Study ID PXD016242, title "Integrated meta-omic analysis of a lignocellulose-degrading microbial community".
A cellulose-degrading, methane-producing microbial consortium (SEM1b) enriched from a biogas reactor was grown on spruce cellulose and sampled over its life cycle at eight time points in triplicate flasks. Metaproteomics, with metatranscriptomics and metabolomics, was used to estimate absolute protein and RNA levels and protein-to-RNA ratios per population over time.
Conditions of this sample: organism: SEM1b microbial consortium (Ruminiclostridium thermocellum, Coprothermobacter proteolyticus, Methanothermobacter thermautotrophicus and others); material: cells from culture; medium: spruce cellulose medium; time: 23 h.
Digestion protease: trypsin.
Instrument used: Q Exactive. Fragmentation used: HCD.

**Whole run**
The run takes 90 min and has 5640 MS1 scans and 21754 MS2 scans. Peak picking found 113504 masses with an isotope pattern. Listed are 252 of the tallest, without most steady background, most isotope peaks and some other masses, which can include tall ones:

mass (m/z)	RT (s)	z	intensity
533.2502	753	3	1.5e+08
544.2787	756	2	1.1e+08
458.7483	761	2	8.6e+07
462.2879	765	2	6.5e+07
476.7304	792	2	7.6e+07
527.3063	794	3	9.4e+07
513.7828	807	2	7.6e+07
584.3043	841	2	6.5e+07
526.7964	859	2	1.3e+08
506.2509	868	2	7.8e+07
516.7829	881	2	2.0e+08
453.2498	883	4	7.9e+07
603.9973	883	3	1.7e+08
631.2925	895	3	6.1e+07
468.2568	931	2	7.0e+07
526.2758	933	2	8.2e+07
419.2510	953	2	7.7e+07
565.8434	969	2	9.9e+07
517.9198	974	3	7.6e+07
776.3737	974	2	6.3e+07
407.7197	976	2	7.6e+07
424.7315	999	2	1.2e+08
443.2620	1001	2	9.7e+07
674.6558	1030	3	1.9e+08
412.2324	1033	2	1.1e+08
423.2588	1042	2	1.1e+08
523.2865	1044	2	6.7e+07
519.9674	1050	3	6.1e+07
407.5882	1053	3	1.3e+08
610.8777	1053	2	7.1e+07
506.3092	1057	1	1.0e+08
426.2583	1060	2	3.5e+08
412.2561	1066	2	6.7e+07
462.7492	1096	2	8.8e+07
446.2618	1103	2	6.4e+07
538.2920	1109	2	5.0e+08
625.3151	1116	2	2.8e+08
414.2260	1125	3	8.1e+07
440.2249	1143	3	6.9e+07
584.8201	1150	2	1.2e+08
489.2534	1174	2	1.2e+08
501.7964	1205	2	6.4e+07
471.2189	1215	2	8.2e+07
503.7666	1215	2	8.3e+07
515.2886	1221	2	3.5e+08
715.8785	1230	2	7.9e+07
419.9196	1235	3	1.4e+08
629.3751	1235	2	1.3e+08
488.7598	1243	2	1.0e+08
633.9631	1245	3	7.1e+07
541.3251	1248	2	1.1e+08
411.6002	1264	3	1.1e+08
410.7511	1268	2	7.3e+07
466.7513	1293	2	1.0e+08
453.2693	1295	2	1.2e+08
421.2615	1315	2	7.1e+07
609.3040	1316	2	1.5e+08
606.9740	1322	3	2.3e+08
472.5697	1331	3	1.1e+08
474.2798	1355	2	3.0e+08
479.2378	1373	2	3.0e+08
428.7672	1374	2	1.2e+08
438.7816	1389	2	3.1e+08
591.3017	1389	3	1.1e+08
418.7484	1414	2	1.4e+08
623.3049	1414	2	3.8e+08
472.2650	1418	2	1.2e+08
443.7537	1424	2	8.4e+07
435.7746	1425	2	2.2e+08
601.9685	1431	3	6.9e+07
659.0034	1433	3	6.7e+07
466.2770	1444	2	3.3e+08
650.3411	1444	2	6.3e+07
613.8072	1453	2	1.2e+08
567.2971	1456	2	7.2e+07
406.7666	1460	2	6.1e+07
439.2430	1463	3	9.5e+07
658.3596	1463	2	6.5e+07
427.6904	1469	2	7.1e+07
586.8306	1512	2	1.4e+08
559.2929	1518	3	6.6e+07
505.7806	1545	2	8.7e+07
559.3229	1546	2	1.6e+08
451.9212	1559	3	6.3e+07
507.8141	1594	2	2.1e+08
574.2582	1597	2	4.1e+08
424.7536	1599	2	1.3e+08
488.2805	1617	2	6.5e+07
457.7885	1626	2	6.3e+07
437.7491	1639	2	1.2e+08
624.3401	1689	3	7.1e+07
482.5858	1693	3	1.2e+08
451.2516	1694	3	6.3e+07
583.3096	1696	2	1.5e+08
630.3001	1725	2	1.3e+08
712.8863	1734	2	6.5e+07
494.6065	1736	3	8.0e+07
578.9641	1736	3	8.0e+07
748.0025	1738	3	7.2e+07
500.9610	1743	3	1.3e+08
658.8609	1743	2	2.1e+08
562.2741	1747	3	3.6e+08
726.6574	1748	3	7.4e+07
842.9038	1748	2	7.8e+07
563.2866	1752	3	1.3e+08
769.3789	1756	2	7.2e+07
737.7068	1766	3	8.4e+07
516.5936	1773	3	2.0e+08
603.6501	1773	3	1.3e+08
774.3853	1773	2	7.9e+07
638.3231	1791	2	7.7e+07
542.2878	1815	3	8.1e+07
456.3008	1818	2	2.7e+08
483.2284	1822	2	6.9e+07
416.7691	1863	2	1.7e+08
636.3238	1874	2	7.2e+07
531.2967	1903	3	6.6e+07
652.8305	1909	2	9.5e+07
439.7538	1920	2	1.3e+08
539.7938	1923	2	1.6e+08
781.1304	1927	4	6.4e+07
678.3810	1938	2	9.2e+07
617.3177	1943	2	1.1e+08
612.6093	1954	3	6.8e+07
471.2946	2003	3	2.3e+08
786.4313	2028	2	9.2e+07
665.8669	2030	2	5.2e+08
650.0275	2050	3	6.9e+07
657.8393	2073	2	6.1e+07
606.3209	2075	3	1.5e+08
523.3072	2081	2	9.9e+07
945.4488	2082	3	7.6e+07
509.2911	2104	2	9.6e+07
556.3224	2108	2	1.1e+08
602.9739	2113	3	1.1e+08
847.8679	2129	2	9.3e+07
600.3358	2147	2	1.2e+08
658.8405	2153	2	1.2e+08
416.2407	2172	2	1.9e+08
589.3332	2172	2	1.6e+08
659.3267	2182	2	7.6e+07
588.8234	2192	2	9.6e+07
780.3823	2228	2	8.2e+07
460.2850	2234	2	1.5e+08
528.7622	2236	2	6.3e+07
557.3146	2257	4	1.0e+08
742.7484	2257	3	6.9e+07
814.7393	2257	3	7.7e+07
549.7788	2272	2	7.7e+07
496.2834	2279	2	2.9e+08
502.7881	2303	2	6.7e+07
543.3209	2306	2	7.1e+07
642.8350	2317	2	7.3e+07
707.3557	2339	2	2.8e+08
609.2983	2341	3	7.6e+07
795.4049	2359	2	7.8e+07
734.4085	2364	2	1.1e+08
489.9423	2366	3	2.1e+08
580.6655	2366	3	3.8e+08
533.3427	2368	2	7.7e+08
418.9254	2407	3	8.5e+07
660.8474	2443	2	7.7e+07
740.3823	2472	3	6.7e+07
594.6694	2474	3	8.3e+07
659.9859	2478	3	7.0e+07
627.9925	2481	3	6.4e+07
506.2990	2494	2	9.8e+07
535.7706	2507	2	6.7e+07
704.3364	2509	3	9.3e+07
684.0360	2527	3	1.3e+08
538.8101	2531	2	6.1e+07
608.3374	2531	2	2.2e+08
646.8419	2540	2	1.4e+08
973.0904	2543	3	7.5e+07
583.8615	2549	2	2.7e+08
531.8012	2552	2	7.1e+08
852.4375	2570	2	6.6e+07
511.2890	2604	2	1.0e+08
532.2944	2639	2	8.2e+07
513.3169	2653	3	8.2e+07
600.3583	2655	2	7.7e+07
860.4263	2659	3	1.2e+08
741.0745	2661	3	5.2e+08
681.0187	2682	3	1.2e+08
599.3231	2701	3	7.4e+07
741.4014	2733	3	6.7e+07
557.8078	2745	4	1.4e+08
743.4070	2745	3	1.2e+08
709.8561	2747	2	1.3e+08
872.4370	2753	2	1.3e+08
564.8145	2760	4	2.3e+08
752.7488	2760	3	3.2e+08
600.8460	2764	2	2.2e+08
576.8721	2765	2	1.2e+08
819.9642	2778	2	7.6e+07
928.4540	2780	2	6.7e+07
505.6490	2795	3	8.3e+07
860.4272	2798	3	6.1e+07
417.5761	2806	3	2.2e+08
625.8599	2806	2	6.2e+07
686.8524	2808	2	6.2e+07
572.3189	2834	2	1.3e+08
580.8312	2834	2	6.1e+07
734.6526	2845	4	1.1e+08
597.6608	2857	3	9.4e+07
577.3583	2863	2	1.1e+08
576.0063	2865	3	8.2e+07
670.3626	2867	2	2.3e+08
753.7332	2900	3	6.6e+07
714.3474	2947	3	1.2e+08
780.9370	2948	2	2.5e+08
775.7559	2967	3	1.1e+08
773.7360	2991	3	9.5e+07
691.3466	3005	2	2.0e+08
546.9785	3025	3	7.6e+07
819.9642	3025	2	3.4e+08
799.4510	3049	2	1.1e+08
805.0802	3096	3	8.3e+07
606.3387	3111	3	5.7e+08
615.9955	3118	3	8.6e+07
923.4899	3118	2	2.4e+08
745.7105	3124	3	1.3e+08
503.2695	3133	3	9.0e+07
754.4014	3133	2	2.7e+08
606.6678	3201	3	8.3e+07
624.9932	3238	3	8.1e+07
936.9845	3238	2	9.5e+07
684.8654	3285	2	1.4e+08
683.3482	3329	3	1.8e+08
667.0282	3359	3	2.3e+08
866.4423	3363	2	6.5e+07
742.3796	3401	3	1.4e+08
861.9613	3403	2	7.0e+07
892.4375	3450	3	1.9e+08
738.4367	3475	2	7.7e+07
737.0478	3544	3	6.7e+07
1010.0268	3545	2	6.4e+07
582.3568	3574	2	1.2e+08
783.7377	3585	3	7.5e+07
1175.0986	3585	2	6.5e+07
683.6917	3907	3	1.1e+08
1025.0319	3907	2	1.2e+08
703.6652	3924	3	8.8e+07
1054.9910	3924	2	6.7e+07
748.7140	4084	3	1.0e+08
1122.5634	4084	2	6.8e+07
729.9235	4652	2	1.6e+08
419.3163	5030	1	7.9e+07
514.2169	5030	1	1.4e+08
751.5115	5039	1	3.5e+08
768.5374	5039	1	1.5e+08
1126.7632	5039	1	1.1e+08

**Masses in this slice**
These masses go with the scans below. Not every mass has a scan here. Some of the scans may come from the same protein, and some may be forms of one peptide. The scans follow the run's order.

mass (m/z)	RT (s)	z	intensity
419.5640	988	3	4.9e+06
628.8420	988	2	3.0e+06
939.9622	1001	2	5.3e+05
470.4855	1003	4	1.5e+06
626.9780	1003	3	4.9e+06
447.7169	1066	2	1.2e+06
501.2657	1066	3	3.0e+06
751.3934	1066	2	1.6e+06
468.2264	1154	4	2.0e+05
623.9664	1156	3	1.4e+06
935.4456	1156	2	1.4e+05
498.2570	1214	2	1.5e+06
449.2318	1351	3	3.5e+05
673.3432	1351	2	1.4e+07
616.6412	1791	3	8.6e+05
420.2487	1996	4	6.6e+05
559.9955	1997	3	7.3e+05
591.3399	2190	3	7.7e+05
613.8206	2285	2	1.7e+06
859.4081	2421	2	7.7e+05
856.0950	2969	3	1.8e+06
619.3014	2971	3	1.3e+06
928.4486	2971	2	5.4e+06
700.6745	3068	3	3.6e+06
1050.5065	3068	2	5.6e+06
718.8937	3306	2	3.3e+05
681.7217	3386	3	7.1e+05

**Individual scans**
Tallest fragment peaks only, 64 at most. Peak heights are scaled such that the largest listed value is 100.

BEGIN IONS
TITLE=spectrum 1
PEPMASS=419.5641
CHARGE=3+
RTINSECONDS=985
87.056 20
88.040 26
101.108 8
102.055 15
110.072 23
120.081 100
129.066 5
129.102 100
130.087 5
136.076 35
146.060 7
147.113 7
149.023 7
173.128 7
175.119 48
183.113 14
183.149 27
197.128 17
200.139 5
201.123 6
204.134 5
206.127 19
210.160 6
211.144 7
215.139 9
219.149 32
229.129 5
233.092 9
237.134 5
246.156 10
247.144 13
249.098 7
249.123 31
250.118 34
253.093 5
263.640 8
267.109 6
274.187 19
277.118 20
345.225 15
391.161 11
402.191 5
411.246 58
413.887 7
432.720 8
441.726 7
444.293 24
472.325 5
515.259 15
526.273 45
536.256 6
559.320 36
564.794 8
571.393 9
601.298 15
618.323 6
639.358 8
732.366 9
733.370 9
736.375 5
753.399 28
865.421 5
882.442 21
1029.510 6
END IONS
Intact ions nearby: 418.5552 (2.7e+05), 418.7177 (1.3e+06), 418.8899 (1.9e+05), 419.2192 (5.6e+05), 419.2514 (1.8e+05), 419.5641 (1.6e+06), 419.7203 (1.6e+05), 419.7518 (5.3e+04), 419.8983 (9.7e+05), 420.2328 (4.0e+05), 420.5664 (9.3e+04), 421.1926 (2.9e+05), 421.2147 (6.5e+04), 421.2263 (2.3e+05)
Likeliest peptide: KIFDNIDHVR
Chance of being right: 99%
Annotation:
Imm-F	120.081
y3	411.246
y1	175.119
y4	526.273
y6	753.399
Imm-D	88.040
Imm-H	110.072
Imm-N	87.056
y2	274.187
y3 2+	206.127
b5-NH3	601.298
a1	101.108
y5	639.358
y4 2+	263.640
y9 2+	564.794
precursor-NH3 3+	413.887
b5	618.323
y6-NH3	736.375

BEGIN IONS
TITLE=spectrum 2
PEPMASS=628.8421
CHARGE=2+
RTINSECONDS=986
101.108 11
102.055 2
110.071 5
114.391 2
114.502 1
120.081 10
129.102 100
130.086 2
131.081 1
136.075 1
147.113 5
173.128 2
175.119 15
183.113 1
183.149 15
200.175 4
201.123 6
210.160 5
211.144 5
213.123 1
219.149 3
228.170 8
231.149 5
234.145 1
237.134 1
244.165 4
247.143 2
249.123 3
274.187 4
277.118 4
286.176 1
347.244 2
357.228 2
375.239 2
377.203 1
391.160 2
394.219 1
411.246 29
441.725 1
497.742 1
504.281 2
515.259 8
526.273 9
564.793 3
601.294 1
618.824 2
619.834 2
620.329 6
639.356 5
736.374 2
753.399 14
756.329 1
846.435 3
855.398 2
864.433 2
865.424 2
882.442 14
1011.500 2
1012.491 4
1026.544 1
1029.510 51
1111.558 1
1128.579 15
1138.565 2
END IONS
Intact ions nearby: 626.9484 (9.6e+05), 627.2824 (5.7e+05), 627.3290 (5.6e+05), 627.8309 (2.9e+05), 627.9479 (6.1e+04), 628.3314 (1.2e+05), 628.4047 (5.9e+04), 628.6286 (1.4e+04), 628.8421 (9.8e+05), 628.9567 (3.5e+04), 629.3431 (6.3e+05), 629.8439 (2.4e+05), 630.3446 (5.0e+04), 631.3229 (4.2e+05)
Same neutral mass as scan 1, in a different charge state and at about the same time. Recurring here: that scan's y1, y2, y3, y4, y5, y6 and y9 2+.
Likeliest peptide: KIFDNIDHVR
Chance of being right: 99%
Annotation:
y3	411.246
y9	1128.579
y1	175.119
y6	753.399
a1	101.108
Imm-F	120.081
y4	526.273
precursor-NH3 2+	620.329
y5	639.356
Imm-H	110.071
y2	274.187
b7	846.435
y9 2+	564.793
precursor-H2O 2+	619.834
y6-NH3	736.374
b4	504.281
y3-NH3	394.219
y9-NH3	1111.558
y6 2+	377.203
b5-NH3	601.294

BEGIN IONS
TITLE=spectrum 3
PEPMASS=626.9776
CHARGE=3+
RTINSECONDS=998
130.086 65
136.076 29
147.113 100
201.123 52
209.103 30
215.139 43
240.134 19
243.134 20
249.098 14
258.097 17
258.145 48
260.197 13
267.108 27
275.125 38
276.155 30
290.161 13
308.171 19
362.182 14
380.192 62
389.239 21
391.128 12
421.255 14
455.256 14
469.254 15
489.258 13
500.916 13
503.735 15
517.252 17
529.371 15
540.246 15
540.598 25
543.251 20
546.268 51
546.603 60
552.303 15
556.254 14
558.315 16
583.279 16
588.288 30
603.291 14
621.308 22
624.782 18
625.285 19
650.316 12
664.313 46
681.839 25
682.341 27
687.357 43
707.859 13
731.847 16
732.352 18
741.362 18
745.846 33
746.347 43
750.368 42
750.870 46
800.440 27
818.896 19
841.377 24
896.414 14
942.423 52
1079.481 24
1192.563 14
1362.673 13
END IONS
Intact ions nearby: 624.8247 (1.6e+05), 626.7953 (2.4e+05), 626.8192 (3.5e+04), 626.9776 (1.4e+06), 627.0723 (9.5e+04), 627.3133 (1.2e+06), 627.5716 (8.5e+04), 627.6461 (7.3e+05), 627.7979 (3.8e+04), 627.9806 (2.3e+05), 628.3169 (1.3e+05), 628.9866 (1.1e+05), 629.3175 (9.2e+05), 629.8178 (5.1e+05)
Likeliest peptide: IEHHGILHTC(cam)EYLEK
Chance of being right: 99%
Annotation:
y1	147.113
y1-NH3	130.086
b3	380.192
y13 3+ iso1	546.603
y7	942.423
y13 3+	546.268
y2-H2O	258.145
y12 2+ iso1	750.870
b11 2+	664.313
b12 2+ iso1	746.347
a2	215.139
b6	687.357
y12 2+	750.368
internal HH	275.125
b12 2+	745.846
y2	276.155
Imm-Y	136.076
b7	800.440
internal EH	267.108
y11 2+ iso1	682.341
y11 2+	681.839
y6	841.377
y8	1079.481
y3	389.239
b2	243.134
internal HGI	308.171
y13 2+	818.896
y12-H2O 2+	741.362
b4	517.252
b8 2+	469.254
y8 2+	540.246
y4	552.303
b3-H2O	362.182
internal EH-H2O	249.098
y9	1192.563
internal HGIL	421.255
y11	1362.673
a4	489.258
internal TC(cam)E	391.128

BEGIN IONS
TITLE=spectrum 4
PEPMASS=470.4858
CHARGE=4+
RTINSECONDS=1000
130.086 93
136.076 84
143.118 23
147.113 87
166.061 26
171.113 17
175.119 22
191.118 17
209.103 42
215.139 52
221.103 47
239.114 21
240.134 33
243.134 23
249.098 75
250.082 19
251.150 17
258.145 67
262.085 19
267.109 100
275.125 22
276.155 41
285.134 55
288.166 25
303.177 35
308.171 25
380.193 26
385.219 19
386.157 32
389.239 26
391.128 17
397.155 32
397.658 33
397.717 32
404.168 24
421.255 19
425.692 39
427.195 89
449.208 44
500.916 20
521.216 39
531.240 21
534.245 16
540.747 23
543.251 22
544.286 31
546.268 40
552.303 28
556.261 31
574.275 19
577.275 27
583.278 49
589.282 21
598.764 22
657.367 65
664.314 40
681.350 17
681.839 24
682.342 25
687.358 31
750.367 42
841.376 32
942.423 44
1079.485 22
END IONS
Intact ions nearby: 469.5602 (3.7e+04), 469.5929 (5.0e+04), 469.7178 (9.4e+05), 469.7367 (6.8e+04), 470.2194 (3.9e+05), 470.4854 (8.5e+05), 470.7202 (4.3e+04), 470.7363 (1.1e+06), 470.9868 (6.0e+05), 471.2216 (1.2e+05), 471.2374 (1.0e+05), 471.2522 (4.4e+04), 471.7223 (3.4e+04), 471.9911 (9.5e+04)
The same neutral mass as scan 3, in a different charge state and at about the same time. Recurring here: scan 3's y3, y4, y6, y7, y8, y11 2+, y12 2+ and y13 3+.
Likeliest peptide: IEHHGILHTC(cam)EYLEK
Chance of being right: 99%
Annotation:
internal EH	267.109
y1-NH3	130.086
y1	147.113
Imm-Y	136.076
internal EH-H2O	249.098
y2-H2O	258.145
a2	215.139
internal HT-H2O	221.103
y7	942.423
y12 2+	750.367
y2	276.155
y13 3+	546.268
b11 2+	664.314
y6	841.376
internal EHH-H2O	386.157
b5-H2O	556.261
b6	687.358
y4	552.303
b3	380.193
y3	389.239
internal HGI	308.171
y11 2+ iso1	682.342
y11 2+	681.839
internal EHH	404.168
b2	243.134
internal GI-CO	143.118
internal HH	275.125
y8	1079.485
y8-H2O 2+	531.240
y14 3+	589.282
internal HT	239.114
internal TC(cam)	262.085
b5	574.275
internal HGIL	421.255
internal LH	251.150
y5	681.350
internal GI	171.113
internal TC(cam)E	391.128

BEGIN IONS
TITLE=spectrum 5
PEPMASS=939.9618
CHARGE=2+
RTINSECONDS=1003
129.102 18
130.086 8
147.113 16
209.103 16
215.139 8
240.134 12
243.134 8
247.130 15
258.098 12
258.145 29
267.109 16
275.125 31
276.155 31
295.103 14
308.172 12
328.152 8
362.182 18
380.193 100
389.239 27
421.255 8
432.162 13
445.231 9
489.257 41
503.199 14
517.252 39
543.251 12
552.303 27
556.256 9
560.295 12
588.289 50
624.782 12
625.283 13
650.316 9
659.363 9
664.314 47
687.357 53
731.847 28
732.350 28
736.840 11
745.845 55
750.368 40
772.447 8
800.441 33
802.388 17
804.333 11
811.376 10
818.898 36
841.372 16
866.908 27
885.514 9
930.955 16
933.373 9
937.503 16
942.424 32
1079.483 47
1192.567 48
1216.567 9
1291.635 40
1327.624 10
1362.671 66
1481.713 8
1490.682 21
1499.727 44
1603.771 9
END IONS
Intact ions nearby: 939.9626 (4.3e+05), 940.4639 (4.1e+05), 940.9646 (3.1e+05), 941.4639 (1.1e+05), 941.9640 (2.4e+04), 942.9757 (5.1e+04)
Same neutral mass as scan 3, in a different charge state and at about the same time. Recurring here: scan 3's y4, y6, y7, y8, y9, y11, y12 2+ and y13 2+.
Likeliest peptide: IEHHGILHTC(cam)EYLEK
Chance of being right: 99%
Annotation:
b3	380.193
y11	1362.671
b12 2+	745.845
b6	687.357
y9	1192.567
y8	1079.483
b11 2+	664.314
y12	1499.727
a4	489.257
y12 2+	750.368
b4	517.252
y13 2+	818.898
b7	800.441
y7	942.424
y2	276.155
internal HH	275.125
y2-H2O	258.145
b14 2+	866.908
y3	389.239
y4	552.303
b12	1490.682
y1-H2O	129.102
b3-H2O	362.182
b13 2+	802.388
internal EH	267.109
y6	841.372
b8	937.503
y1	147.113
precursor-H2O 2+	930.955
internal HH-CO	247.130
internal HGI	308.172
b12-H2O 2+	736.840
b11	1327.624
a6	659.363
internal HHGI	445.231
b13	1603.771
a7	772.447
internal HGIL	421.255
y1-NH3	130.086
y12-H2O	1481.713
b2	243.134
a2	215.139

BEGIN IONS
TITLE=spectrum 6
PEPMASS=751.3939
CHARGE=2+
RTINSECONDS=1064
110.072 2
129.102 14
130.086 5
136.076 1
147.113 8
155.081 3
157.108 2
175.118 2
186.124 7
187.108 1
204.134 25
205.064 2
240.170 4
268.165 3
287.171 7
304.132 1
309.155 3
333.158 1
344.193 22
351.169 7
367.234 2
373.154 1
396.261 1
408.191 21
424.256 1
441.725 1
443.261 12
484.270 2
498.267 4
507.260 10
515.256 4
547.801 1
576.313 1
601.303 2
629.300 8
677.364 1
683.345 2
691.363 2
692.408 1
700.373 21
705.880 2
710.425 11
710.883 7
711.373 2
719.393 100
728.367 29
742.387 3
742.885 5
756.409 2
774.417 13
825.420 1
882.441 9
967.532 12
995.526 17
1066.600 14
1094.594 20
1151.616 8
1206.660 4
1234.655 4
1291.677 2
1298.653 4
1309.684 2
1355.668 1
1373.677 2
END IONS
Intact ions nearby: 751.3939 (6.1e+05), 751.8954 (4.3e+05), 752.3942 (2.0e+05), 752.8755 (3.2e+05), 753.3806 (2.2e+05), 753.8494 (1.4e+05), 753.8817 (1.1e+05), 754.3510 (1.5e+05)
Likeliest peptide: RAGTENVPGIVGM(ox)GK
Chance of being right: 99%
Annotation:
precursor-CH4SO 2+	719.393
b7	728.367
y2	204.134
y4-CH4SO	344.193
y4	408.191
a7	700.373
b11	1094.594
b10	995.526
a11	1066.600
y1-H2O	129.102
y8	774.417
y5-CH4SO	443.261
a10	967.532
y5	507.260
b9	882.441
y1	147.113
b6	629.300
b12	1151.616
y2-H2O	186.124
y3-CH4SO	287.171
y3	351.169
y1-NH3	130.086
precursor-NH3 2+	742.885
b13-CH4SO	1234.655
b10 2+	498.267
b5	515.256
b13	1298.653
precursor-H2O 2+	742.387
internal PG	155.081
internal PGI	268.165
internal GM(ox)	205.064
a6	601.303
b14-CH4SO	1291.677
internal VPGI	367.234
b14	1355.668
b12 2+	576.313
y7	677.364
y3-H2O	333.158
b8	825.420
b11 2+	547.801
internal VGM(ox)	304.132
b9 2+	441.725
internal PGIVG	424.256
y2-NH3	187.108

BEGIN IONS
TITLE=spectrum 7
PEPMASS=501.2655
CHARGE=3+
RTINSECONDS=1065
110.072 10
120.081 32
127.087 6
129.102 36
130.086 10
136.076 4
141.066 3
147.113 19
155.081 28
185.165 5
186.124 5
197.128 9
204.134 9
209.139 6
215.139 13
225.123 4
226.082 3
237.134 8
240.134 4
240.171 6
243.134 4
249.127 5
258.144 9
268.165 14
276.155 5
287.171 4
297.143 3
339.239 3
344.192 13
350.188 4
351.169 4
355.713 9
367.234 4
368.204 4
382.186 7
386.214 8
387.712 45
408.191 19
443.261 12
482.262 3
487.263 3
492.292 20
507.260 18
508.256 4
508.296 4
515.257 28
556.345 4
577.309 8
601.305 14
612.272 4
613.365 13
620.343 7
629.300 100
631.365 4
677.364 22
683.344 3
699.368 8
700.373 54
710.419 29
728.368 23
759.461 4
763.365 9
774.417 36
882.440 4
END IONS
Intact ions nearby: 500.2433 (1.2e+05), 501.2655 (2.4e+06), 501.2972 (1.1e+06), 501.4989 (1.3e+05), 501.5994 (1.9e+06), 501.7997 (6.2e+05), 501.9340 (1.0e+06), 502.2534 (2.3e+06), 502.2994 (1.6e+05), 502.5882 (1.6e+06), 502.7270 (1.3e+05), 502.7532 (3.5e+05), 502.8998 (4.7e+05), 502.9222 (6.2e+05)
Same neutral mass as scan 6, at another charge and at about the same time. The peaks in common include scan 6's b9, y1, y2, y3, y4, y5, y7 and y8.
Likeliest peptide: RAGTENVPGIVGM(ox)GK
Chance of being right: 99%
Annotation:
b6	629.300
a7	700.373
y8 2+	387.712
y8	774.417
y1-H2O	129.102
y8-CH4SO	710.419
internal PG	155.081
b5	515.257
b7	728.368
y7	677.364
y4	408.191
y1	147.113
y5	507.260
internal PGI	268.165
a6	601.305
y7-CH4SO	613.365
y4-CH4SO	344.192
y5-CH4SO	443.261
y1-NH3	130.086
internal VP	197.128
y2	204.134
y8-CH4SO 2+	355.713
b4	386.214
y6	620.343
internal PG-CO	127.087
b5-H2O 2+	249.127
y2-H2O	186.124
b6-NH3	612.272
y3-CH4SO	287.171
internal VPGI	367.234
b4-H2O	368.204
y6-CH4SO	556.345
y3	351.169
b9	882.440
a5	487.263

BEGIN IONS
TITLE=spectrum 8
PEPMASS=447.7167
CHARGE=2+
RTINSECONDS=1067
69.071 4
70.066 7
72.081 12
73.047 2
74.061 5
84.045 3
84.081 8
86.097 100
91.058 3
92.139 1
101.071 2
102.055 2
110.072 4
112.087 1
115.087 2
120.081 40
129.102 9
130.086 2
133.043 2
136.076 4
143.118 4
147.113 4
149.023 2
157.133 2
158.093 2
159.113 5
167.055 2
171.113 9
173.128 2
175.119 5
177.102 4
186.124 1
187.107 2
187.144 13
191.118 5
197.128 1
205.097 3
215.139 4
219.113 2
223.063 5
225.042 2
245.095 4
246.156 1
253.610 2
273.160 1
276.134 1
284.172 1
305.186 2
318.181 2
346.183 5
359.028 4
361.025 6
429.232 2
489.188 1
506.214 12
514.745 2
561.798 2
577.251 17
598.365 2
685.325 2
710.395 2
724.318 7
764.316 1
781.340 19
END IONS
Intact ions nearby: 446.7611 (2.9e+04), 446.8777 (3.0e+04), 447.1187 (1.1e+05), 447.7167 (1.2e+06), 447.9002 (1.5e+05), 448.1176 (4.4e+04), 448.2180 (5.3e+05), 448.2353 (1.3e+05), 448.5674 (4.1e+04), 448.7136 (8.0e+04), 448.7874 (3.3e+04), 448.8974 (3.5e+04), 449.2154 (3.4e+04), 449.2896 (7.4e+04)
Likeliest peptide: IGFAC(cam)GNR
Chance of being right: 99%
Annotation:
Imm-L/I	86.097
Imm-F	120.081
y7	781.340
y5	577.251
y4	506.214
b2	171.113
y6	724.318
y1	175.119
internal FA-CO	191.118
y3	346.183
a2	143.118
internal GF-CO	177.102
y4-NH3 2+	245.095
internal GF	205.097
b3	318.181
internal FA	219.113
Imm-C(cam)	133.043
y1-NH3	158.093
y4 2+	253.610
y4-NH3	489.188
internal GFA	276.134
y7-NH3	764.316
Imm-R-NH3	112.087

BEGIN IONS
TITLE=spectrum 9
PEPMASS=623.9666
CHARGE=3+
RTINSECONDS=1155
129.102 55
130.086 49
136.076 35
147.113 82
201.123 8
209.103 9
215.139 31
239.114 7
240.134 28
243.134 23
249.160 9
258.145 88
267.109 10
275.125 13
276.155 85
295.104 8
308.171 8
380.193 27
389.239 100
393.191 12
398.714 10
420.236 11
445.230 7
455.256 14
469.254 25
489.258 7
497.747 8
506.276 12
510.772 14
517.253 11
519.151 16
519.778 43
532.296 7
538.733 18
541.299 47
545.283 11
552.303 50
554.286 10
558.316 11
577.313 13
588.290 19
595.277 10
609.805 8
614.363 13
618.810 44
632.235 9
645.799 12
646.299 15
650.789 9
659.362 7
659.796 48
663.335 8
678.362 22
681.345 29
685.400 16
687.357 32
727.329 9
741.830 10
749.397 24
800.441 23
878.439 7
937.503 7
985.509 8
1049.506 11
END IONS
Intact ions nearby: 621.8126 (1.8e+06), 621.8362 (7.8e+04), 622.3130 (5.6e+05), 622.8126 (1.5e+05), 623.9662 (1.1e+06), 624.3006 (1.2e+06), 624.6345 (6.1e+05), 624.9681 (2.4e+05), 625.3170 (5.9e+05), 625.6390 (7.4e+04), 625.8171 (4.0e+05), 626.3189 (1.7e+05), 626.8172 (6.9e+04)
Against scan 5, this peptide measures about 9.03 Da lighter. The peaks in common include that scan's b4, b6, b7, b8, y1, y2, y3 and y4. Moved by the same mass, divided by the ion's charge: that scan's b11 2+ to 659.796.
Likeliest peptide: IEHHGILHTC(triox)EYLEK
Chance of being right: 90%
Annotation:
y3	389.239
y2-H2O	258.145
y2	276.155
y1	147.113
y1-H2O	129.102
y4	552.303
y1-NH3	130.086
b11 2+	659.796
b9 2+	519.778
Imm-Y	136.076
b6	687.357
a2	215.139
y5	681.345
b3	380.193
b8 2+	469.254
b7	800.441
b2	243.134
internal HTC(triox)E	519.151
b9-H2O 2+	510.772
internal HH	275.125
b4	517.253
b10 2+	595.277
internal EH	267.109
b11-H2O 2+	650.789
internal HGI	308.171
y5-H2O	663.335
a4	489.258
internal HHGI	445.230
a6	659.362
internal HT	239.114
b8	937.503

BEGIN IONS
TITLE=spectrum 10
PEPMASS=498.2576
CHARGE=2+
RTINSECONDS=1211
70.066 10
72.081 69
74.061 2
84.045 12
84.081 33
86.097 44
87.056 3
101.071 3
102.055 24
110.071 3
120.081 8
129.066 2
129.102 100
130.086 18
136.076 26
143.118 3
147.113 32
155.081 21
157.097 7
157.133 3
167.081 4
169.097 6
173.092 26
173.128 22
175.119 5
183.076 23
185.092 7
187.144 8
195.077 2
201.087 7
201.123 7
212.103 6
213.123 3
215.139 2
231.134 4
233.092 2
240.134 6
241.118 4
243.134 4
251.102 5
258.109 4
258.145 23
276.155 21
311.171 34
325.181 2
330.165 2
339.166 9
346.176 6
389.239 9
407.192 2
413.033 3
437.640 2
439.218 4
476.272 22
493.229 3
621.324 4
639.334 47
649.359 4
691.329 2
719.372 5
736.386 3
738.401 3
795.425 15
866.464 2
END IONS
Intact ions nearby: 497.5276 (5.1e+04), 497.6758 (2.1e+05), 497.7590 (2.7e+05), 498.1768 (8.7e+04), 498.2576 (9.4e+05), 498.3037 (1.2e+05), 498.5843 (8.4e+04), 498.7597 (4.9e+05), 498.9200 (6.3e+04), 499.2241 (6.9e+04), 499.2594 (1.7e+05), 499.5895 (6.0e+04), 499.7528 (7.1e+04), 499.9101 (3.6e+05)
Likeliest peptide: EAGVYSLEK
Chance of being right: 99%
Annotation:
y1-H2O	129.102
Imm-V	72.081
y5	639.334
Imm-L/I	86.097
Imm-K-NH3	84.081
y1	147.113
a2	173.092
Imm-Y	136.076
a1	102.055
b2-H2O	183.076
y2-H2O	258.145
internal SL-CO	173.128
y4	476.272
y2	276.155
y1-NH3	130.086
y7	795.425
Imm-E-H2O	84.045
b4-H2O	339.166
y3	389.239
internal GV	157.097
b2	201.087
internal SL	201.123
internal YS	251.102
y5-H2O	621.324
b3	258.109
internal LE	243.134
internal YSLE	493.229
y6	738.401
internal AG-CO	101.071
internal SLE	330.165
internal GVYS	407.192
y8	866.464
internal YS-H2O	233.092
internal AG	129.066
internal LE-CO	215.139

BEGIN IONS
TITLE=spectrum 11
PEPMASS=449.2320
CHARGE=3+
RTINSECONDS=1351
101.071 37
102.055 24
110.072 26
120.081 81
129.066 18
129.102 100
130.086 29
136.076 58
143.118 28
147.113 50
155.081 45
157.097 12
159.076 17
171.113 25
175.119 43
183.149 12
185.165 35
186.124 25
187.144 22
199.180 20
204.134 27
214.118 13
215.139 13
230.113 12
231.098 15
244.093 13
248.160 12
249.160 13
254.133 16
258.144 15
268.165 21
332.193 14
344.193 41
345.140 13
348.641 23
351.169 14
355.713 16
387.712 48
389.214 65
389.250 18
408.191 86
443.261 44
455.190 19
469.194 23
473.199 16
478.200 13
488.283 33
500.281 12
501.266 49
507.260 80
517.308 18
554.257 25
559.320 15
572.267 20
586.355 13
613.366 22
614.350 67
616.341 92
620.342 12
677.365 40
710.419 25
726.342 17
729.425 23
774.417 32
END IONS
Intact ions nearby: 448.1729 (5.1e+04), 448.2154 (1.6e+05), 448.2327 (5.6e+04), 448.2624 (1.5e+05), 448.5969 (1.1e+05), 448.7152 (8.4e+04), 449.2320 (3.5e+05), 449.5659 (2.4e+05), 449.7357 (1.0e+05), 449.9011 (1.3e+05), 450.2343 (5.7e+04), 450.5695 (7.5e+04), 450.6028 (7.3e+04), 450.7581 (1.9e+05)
Relative to scan 6, this peptide measures about 156.10 Da lighter. The peaks in common include that scan's y1, y2, y3, y4, y5, y7 and y8. Shifted by that mass: scan 6's b6 to 473.199 (b5 here), b7 to 572.267 (b6 here), b9 to 726.342 (b8 here).
Likeliest peptide: AGTENVPGIVGM(ox)GK
Chance of being right: 99%
Annotation:
y1-H2O	129.102
y4	408.191
y5	507.260
y1	147.113
y8 2+	387.712
y5-CH4SO	443.261
y4-CH4SO	344.193
y7	677.365
a2	101.071
y8	774.417
y1-NH3	130.086
y2	204.134
y2-H2O	186.124
b6-H2O	554.257
y8-CH4SO	710.419
Imm-E	102.055
y7-CH4SO	613.366
internal PGI	268.165
b6	572.267
b5-H2O	455.190
b2	129.066
b8	726.342
y8-CH4SO 2+	355.713
b5	473.199
y5 2+	254.133
y3	351.169
internal TEN	345.140
y6	620.342
b3	230.113

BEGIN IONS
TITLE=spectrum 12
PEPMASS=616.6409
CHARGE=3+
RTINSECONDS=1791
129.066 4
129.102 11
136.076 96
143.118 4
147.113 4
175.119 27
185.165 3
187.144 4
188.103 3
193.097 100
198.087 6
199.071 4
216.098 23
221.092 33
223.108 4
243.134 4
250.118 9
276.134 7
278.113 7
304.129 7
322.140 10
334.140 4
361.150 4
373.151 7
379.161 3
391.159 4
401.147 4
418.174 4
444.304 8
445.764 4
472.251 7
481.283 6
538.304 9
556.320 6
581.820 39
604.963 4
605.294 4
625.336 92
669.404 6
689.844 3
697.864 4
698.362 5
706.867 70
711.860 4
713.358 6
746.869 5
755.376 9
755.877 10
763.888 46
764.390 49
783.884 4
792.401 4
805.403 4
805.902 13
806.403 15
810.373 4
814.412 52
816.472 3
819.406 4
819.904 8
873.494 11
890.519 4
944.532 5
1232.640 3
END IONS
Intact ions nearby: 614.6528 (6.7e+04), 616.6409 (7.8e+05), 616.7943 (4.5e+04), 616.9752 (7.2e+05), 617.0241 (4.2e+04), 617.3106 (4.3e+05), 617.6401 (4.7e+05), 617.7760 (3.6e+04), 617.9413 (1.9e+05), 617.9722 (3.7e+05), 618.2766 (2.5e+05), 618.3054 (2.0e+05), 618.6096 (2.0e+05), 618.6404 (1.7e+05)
Likeliest peptide: GYTNYSSNAGFIELRR
Chance of being right: 99%
Annotation:
a2	193.097
Imm-Y	136.076
y11 2+	625.336
y12 2+	706.867
y14 2+	814.412
y13 2+ iso1	764.390
y13 2+	763.888
y10 2+	581.820
b2	221.092
y1	175.119
internal TN	216.098
y14-NH3 2+ iso1	806.403
y14-NH3 2+	805.902
y7-NH3	873.494
y13-NH3 2+ iso1	755.877
b3	322.140
y13-NH3 2+	755.376
y9 2+	538.304
internal NY-CO	250.118
y3	444.304
b3-H2O	304.129
internal NY	278.113
internal AGF	276.134
internal TN-H2O	198.087
y8 2+	481.283
y4-NH3	556.320
y5-NH3	669.404
y8-NH3	944.532
y12-H2O 2+ iso1	698.362
internal AG	129.066
b4-H2O	418.174
y7	890.519
y7 2+	445.764
internal YTN-H2O	361.150
y12-H2O 2+	697.864
y14-H2O 2+	805.403
internal IE	243.134
internal YTN	379.161
y11-NH3	1232.640
y6-NH3	816.472
internal TN-CO	188.103

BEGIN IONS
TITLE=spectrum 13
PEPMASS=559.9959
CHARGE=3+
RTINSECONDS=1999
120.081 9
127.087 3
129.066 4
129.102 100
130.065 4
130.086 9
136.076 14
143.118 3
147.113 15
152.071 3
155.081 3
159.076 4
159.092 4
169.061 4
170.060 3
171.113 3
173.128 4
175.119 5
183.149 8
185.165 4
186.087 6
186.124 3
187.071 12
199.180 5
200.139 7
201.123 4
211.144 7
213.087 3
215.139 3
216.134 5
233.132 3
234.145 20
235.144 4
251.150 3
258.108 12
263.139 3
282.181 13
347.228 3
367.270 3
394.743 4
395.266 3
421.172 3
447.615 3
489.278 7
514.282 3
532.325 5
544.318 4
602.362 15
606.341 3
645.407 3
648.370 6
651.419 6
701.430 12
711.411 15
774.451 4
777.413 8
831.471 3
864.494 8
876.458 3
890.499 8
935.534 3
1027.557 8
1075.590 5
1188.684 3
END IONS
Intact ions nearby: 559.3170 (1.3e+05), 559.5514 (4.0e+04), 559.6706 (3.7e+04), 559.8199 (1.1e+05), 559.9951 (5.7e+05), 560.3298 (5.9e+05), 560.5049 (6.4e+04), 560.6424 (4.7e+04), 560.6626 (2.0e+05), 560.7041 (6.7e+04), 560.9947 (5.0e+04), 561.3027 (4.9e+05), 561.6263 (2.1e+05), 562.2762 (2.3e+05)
Likeliest peptide: GAKPLALHLEGPFISK
Chance of being right: 99%
Annotation:
y1-H2O	129.102
y2	234.145
y1	147.113
y13 2+	711.411
internal PLA	282.181
b3-H2O 2+	120.081
y1-NH3	130.086
y8	890.499
y7	777.413
y9	1027.557
y6	648.370
b7	651.419
y2-H2O	216.134
internal PLALH	532.325
b2	129.066
b8 2+	394.743
b11 2+	544.318
y11 2+	606.341
y3	347.228
internal PLAL	395.266
y9 2+	514.282
internal PLALHL	645.407

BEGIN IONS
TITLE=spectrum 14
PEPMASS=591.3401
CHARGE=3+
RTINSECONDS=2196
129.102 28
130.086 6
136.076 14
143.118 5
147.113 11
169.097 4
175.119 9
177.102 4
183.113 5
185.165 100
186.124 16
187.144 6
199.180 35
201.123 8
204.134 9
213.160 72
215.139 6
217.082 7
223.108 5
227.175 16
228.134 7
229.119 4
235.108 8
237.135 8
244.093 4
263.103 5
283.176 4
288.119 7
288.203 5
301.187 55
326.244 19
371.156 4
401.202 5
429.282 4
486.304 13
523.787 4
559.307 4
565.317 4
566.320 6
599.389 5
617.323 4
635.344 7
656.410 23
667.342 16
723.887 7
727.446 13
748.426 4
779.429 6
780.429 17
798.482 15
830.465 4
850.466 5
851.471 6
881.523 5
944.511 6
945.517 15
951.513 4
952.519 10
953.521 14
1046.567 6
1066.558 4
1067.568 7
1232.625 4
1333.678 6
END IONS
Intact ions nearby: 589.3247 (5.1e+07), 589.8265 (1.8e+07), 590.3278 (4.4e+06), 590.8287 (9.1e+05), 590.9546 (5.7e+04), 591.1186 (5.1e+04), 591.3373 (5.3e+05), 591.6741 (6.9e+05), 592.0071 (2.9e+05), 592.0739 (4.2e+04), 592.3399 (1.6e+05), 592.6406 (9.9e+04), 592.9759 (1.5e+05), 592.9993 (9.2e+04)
Likeliest peptide: LVLITDATM(ox)AAGLGKPGK
Chance of being right: 99%
Annotation:
a2	185.165
b2	213.160
y3	301.187
internal LI-CO	199.180
y1-H2O	129.102
y7	656.410
b3	326.244
y16 2+	780.429
y14 2+	667.342
internal LI	227.175
y2-H2O	186.124
y10	945.517
y9	798.482
y5	486.304
y8	727.446
y1	147.113
y2	204.134
internal TD	217.082
internal GLG	228.134
y15 2+	723.887
y14-CH4SO 2+	635.344
internal TDA	288.119
y1-NH3	130.086
internal IT-CO	187.144
y14	1333.678
internal IT	215.139
y11	1046.567
y10-CH4SO	881.523
y6	599.389
internal ITDA	401.202
y11 2+	523.787
y13	1232.625
y4	429.282
y12 2+	559.307
y16-CH4SO 2+	748.426
y3-H2O	283.176

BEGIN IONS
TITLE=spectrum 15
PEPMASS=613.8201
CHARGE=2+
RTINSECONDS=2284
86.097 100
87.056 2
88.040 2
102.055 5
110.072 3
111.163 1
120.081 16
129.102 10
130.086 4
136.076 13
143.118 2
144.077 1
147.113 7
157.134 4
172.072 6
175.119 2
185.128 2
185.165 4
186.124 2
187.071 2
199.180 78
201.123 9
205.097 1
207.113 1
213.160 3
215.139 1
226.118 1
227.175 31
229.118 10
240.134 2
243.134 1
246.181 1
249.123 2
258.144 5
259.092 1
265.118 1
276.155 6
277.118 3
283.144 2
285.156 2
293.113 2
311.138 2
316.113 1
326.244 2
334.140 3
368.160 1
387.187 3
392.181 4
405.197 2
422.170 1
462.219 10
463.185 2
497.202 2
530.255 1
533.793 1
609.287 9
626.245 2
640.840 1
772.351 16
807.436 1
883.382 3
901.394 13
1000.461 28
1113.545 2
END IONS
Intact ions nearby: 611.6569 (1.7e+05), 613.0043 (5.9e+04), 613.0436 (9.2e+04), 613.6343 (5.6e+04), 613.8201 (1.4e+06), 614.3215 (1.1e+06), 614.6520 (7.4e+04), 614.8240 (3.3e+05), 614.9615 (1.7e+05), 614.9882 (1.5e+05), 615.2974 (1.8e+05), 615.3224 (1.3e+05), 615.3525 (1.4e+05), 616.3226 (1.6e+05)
Likeliest peptide: LIVEYFGEEK
Chance of being right: 99%
Annotation:
Imm-L/I	86.097
a2	199.180
b2	227.175
y8	1000.461
Imm-F	120.081
y6	772.351
y7	901.394
Imm-Y	136.076
internal VE	229.118
y4	462.219
y1-H2O	129.102
y5	609.287
internal VE-CO	201.123
y1	147.113
y2	276.155
y2-H2O	258.144
Imm-E	102.055
internal IV-CO	185.165
y1-NH3	130.086
internal VEY	392.181
internal FGE	334.140
internal IV	213.160
y7-H2O	883.382
y3-H2O	387.187
y9	1113.545
internal FGEE	463.185
b3	326.244
internal GE	187.071
internal YF-CO	283.144
internal EY	293.113
y3	405.197
internal YF	311.138
internal EYFG	497.202
internal GEE	316.113
internal YFG	368.160
internal EE	259.092
internal EY-CO	265.118
internal FG	205.097

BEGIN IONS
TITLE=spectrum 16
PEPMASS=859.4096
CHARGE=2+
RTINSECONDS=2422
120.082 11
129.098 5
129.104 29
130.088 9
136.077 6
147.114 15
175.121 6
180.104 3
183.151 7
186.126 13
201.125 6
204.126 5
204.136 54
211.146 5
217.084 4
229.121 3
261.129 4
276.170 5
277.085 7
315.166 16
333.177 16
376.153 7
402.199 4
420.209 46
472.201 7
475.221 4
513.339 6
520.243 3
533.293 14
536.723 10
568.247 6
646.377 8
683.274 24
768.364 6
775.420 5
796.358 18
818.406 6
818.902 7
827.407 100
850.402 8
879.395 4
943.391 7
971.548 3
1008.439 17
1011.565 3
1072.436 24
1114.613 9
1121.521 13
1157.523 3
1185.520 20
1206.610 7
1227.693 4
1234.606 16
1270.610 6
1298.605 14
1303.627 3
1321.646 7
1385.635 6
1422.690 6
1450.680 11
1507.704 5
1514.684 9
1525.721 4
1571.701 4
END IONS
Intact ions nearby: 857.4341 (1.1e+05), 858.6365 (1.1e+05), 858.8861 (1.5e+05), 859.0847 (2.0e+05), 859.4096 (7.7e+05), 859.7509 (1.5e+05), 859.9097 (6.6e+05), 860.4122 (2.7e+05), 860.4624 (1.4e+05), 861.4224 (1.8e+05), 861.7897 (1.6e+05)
Likeliest peptide: (pyro)-QANRDDIM(ox)ELLSEGK
Chance of being right: 99%
Annotation:
precursor-CH4SO 2+	827.407
y2	204.136
y4	420.209
y1-H2O	129.104
b6	683.274
b9	1072.436
b10	1185.520
b7	796.358
b9-CH4SO	1008.439
b11-CH4SO	1234.606
y3-H2O	315.166
y3	333.177
y1	147.114
b11	1298.605
y5	533.293
b10-CH4SO	1121.521
y2-H2O	186.126
b13-CH4SO	1450.680
b9 2+	536.723
b13	1514.684
y1-NH3	130.088
precursor-H2O 2+	850.402
y6	646.377
b8 2+	472.201
b8	943.391
internal DIM(ox)	376.153
internal M(ox)E	277.085
b12-CH4SO	1321.646
b5	568.247
a7	768.364
internal LS	201.125
a11	1270.610
b12	1385.635
y7	775.420
b14-CH4SO	1507.704
b8-CH4SO	879.395
b14	1571.701
y4-H2O	402.199
internal IM(ox)	261.129
internal SE	217.084
internal DI	229.121
a10	1157.523

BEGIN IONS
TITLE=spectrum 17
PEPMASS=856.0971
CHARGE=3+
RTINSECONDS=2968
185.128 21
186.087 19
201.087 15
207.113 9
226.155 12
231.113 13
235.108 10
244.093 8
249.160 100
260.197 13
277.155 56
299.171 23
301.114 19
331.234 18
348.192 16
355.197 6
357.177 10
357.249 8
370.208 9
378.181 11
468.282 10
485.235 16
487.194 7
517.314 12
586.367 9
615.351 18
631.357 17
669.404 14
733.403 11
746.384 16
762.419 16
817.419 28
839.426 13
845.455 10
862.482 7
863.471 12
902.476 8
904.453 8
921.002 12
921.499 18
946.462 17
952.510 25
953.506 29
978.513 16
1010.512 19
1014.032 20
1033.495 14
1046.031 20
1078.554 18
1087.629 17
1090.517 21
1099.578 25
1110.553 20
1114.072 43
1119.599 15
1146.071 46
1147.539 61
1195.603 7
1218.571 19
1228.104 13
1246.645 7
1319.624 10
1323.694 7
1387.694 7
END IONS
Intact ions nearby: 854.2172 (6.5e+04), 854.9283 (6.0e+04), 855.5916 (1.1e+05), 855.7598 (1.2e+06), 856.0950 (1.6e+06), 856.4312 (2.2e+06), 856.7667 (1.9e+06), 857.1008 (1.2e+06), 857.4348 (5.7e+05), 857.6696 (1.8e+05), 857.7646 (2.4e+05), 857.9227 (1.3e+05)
Likeliest peptide: ALNAKPN(deam)EIFFTAGGSEADNWALK as its M+1 isotope
Chance of being right: 90%
Annotation:
y11	1147.539
b9 iso1	953.506
y7	817.419
b10	1099.578
b9	952.510
b3	299.171
y10	1090.517
b2	185.128
y12	1218.571
internal ADN	301.114
internal AGG	186.087
y3	331.234
y5	631.357
y8	946.462
y6	746.384
y9	1033.495
y2	260.197
b8	839.426
y4	517.314
y13	1319.624
b4	370.208
b11	1246.645
internal ADNW	487.194

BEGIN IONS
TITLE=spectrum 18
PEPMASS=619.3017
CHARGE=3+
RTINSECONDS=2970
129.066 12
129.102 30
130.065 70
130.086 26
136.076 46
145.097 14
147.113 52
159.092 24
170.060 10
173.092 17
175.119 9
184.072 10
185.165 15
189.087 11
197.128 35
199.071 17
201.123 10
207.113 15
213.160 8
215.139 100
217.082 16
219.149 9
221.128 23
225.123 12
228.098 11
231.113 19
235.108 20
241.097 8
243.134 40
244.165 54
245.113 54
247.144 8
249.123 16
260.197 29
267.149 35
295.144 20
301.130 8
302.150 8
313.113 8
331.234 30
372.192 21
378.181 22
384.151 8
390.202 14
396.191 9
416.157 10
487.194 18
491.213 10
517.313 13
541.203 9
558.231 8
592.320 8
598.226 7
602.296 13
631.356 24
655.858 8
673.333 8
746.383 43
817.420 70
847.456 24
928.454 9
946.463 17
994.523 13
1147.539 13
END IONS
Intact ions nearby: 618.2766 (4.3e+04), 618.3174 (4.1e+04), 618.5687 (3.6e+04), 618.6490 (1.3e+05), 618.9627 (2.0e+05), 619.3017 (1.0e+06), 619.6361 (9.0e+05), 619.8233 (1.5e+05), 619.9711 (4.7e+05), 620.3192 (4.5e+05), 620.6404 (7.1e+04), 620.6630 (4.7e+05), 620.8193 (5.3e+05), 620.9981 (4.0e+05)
Likeliest peptide: EIFFTAGGSEADNWALK
Chance of being right: 99%
Annotation:
a2	215.139
y7	817.420
y1	147.113
y6	746.383
b2	243.134
y3	331.234
y1-H2O	129.102
y2	260.197
y1-NH3	130.086
Imm-W	159.092
y5	631.356
internal FFT-H2O	378.181
b3-H2O	372.192
internal ADNW	487.194
y8	946.463
b3	390.202
y4	517.313
y11	1147.539
b2-H2O	225.123
internal DNW	416.157
internal FFT	396.191
y8-H2O	928.454

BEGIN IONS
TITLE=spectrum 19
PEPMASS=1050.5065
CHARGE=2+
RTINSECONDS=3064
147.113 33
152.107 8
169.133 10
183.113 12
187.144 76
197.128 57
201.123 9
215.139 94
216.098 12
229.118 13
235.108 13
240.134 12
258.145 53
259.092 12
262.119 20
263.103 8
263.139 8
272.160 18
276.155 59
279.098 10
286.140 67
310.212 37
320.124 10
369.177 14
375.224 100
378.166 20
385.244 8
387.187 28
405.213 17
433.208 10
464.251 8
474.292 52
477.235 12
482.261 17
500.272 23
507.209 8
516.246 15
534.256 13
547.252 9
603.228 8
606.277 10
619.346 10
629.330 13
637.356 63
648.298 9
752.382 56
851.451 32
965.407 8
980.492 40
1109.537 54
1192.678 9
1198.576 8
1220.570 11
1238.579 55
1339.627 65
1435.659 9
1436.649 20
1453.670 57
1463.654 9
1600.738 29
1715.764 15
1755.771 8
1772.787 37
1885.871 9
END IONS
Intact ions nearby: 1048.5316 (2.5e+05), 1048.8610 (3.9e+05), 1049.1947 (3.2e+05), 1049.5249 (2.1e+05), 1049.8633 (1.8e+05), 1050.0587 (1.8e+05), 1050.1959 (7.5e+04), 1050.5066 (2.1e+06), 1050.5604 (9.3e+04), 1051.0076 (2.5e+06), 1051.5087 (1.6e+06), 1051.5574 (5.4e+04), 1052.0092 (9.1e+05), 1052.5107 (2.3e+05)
Likeliest peptide: LSLGEFNTEEEVDYVVEK
Chance of being right: 99%
Annotation:
y3	375.224
y11	1339.627
y5	637.356
y2	276.155
y12	1453.670
y6	752.382
y10	1238.579
y9	1109.537
y2-H2O	258.145
y4	474.292
y8	980.492
y1	147.113
y7	851.451
y13	1600.738
internal SLGE	387.187
b5	500.272
y12-NH3	1436.649
internal FN	262.119
internal VDY	378.166
b5-H2O	482.261
b6-H2O	629.330
internal EV	229.118
internal NT	216.098
b2-H2O	183.113
internal VDYV	477.235
internal EE	259.092
y10-H2O	1220.570
y5-H2O	619.346
internal DY	279.098
y12-H2O	1435.659
b13	1463.654
b2	201.123
internal YV	263.139
internal EVDY	507.209

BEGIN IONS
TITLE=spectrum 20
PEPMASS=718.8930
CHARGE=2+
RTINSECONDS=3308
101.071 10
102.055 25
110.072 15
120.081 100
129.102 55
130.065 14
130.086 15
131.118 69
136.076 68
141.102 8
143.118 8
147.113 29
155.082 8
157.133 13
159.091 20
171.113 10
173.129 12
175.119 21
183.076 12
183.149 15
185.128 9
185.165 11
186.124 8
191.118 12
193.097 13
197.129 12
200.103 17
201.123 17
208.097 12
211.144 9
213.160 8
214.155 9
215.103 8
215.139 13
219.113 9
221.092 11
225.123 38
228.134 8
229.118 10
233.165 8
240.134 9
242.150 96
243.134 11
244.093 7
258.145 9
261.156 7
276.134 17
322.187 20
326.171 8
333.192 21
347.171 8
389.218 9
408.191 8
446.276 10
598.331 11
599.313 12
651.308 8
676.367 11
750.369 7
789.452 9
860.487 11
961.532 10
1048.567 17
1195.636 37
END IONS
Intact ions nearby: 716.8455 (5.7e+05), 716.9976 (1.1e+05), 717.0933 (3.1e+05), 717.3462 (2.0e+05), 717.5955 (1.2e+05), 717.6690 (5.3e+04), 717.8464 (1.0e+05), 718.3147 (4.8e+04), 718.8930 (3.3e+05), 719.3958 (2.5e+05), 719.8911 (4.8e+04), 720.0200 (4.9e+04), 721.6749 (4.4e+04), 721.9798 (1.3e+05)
Likeliest peptide: LQFSTALTEIWK
Chance of being right: 99%
Annotation:
Imm-F	120.081
b2	242.150
y1-H2O	129.102
b2-NH3	225.123
y10	1195.636
y1	147.113
Imm-E	102.055
y2	333.192
Imm-W	159.091
y9	1048.567
y1-NH3	130.086
y5	676.367
y7	860.487
Imm-Q	101.071
y3	446.276
y8	961.532
y6	789.452
a2	214.155
b3	389.218

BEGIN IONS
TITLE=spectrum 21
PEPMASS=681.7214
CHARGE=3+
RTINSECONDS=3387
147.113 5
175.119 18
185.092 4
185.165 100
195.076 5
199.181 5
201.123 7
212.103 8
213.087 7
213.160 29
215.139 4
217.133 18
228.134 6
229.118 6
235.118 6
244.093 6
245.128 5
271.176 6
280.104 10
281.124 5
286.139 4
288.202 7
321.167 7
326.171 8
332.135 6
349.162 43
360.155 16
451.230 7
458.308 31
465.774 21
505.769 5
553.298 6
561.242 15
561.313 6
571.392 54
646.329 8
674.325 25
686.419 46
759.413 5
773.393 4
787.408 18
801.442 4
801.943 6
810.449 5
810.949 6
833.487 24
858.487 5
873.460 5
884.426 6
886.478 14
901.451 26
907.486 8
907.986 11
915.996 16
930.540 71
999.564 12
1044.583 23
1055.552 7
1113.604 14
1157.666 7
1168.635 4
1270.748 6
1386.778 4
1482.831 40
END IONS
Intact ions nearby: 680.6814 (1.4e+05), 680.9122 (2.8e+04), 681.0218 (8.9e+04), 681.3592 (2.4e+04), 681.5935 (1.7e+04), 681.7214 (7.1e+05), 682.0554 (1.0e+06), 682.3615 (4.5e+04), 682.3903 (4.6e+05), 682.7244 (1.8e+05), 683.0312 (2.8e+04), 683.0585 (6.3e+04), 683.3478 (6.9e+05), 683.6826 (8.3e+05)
Likeliest peptide: VIPNHPDIINPFDLGLIR
Chance of being right: 99%
Annotation:
a2	185.165
y8	930.540
y5	571.392
y6	686.419
internal PNH	349.162
y13	1482.831
y4	458.308
b2	213.160
internal PNHPDI	674.325
y7	833.487
y9	1044.583
y8 2+	465.774
y1	175.119
internal PF-CO	217.133
y16 2+	915.996
internal PFD	360.155
internal PNHPD	561.242
b8	886.478
b10	1113.604
b9	999.564
y16-NH3 2+ iso1	907.986
internal PDI	326.171
internal PN	212.103
y16-NH3 2+	907.486
internal DI-CO	201.123
y10	1157.666
y2	288.202
internal PD	213.087
b5	561.313
y14 2+ iso1	810.949
y14-NH3 2+	801.943
internal HP	235.118
internal IN	228.134
internal DI	229.118
y2-NH3	271.176
internal PDIIN	553.298
y11	1270.748
a8	858.487
y14 2+	810.449
internal PF	245.128
y14-H2O 2+	801.442
internal PD-CO	185.092
internal DLG	286.139
b7	773.393

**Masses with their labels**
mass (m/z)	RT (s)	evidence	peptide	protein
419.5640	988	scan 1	KIFDNIDHVR	iscS
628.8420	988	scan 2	KIFDNIDHVR	iscS
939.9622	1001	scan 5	IEHHGILHTC(cam)EYLEK	iscS
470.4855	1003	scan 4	IEHHGILHTC(cam)EYLEK	iscS
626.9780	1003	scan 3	IEHHGILHTC(cam)EYLEK	iscS
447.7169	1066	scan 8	IGFAC(cam)GNR	aspC
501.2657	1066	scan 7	RAGTENVPGIVGM(ox)GK	iscS
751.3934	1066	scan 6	RAGTENVPGIVGM(ox)GK	iscS
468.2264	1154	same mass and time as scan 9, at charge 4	IEHHGILHTC(triox)EYLEK	iscS
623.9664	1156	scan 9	IEHHGILHTC(triox)EYLEK	iscS
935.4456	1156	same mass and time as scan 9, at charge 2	IEHHGILHTC(triox)EYLEK	iscS
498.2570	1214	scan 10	EAGVYSLEK	aspC
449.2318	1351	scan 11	AGTENVPGIVGM(ox)GK	iscS
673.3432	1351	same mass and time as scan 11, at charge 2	AGTENVPGIVGM(ox)GK	iscS
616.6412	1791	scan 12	GYTNYSSNAGFIELRR	aspC
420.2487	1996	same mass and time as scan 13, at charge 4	GAKPLALHLEGPFISK	nagA2
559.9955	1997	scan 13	GAKPLALHLEGPFISK	nagA2
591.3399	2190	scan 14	LVLITDATM(ox)AAGLGKPGK	nagA2
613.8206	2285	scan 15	LIVEYFGEEK	Type II secretion system protein E (A3DEG0)
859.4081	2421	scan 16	(pyro)-QANRDDIM(ox)ELLSEGK	nagA2
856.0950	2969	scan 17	ALNAKPN(deam)EIFFTAGGSEADNWALK as its M+1 isotope	iscS
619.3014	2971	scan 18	EIFFTAGGSEADNWALK	iscS
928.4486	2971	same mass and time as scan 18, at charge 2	EIFFTAGGSEADNWALK	iscS
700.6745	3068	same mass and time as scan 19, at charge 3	LSLGEFNTEEEVDYVVEK	iscS
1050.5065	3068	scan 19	LSLGEFNTEEEVDYVVEK	iscS
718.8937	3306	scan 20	LQFSTALTEIWK	metG
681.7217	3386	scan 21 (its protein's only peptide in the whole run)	VIPNHPDIINPFDLGLIR	Alpha-glucan phosphorylase (A3DCB6) (rests on one peptide)

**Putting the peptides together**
- Scans 1, 2, 3, 4, 5, 6, 7, 9, 11, 17, 18 and 19: 7 peptides of Cysteine desulfurase IscS (iscS, A0A1H2SK07, Tepidimicrobium xylanilyticum). These scans cover residues 58-81, 99-113, 235-249, 275-284 and 353-370 of its 392 residues.
- Scans 8, 10 and 12: 3 peptides of Aminotransferase (aspC, L7VIP0, Thermoclostridium stercorarium). These scans cover residues 50-74 and 245-252 of its 388 residues.
- Scans 13, 14 and 16: 3 peptides of N-acetylglucosamine-6-phosphate deacetylase (nagA2, B5Y679, Coprothermobacter proteolyticus). These scans cover residues 125-140, 153-167 and 270-287 of its 387 residues.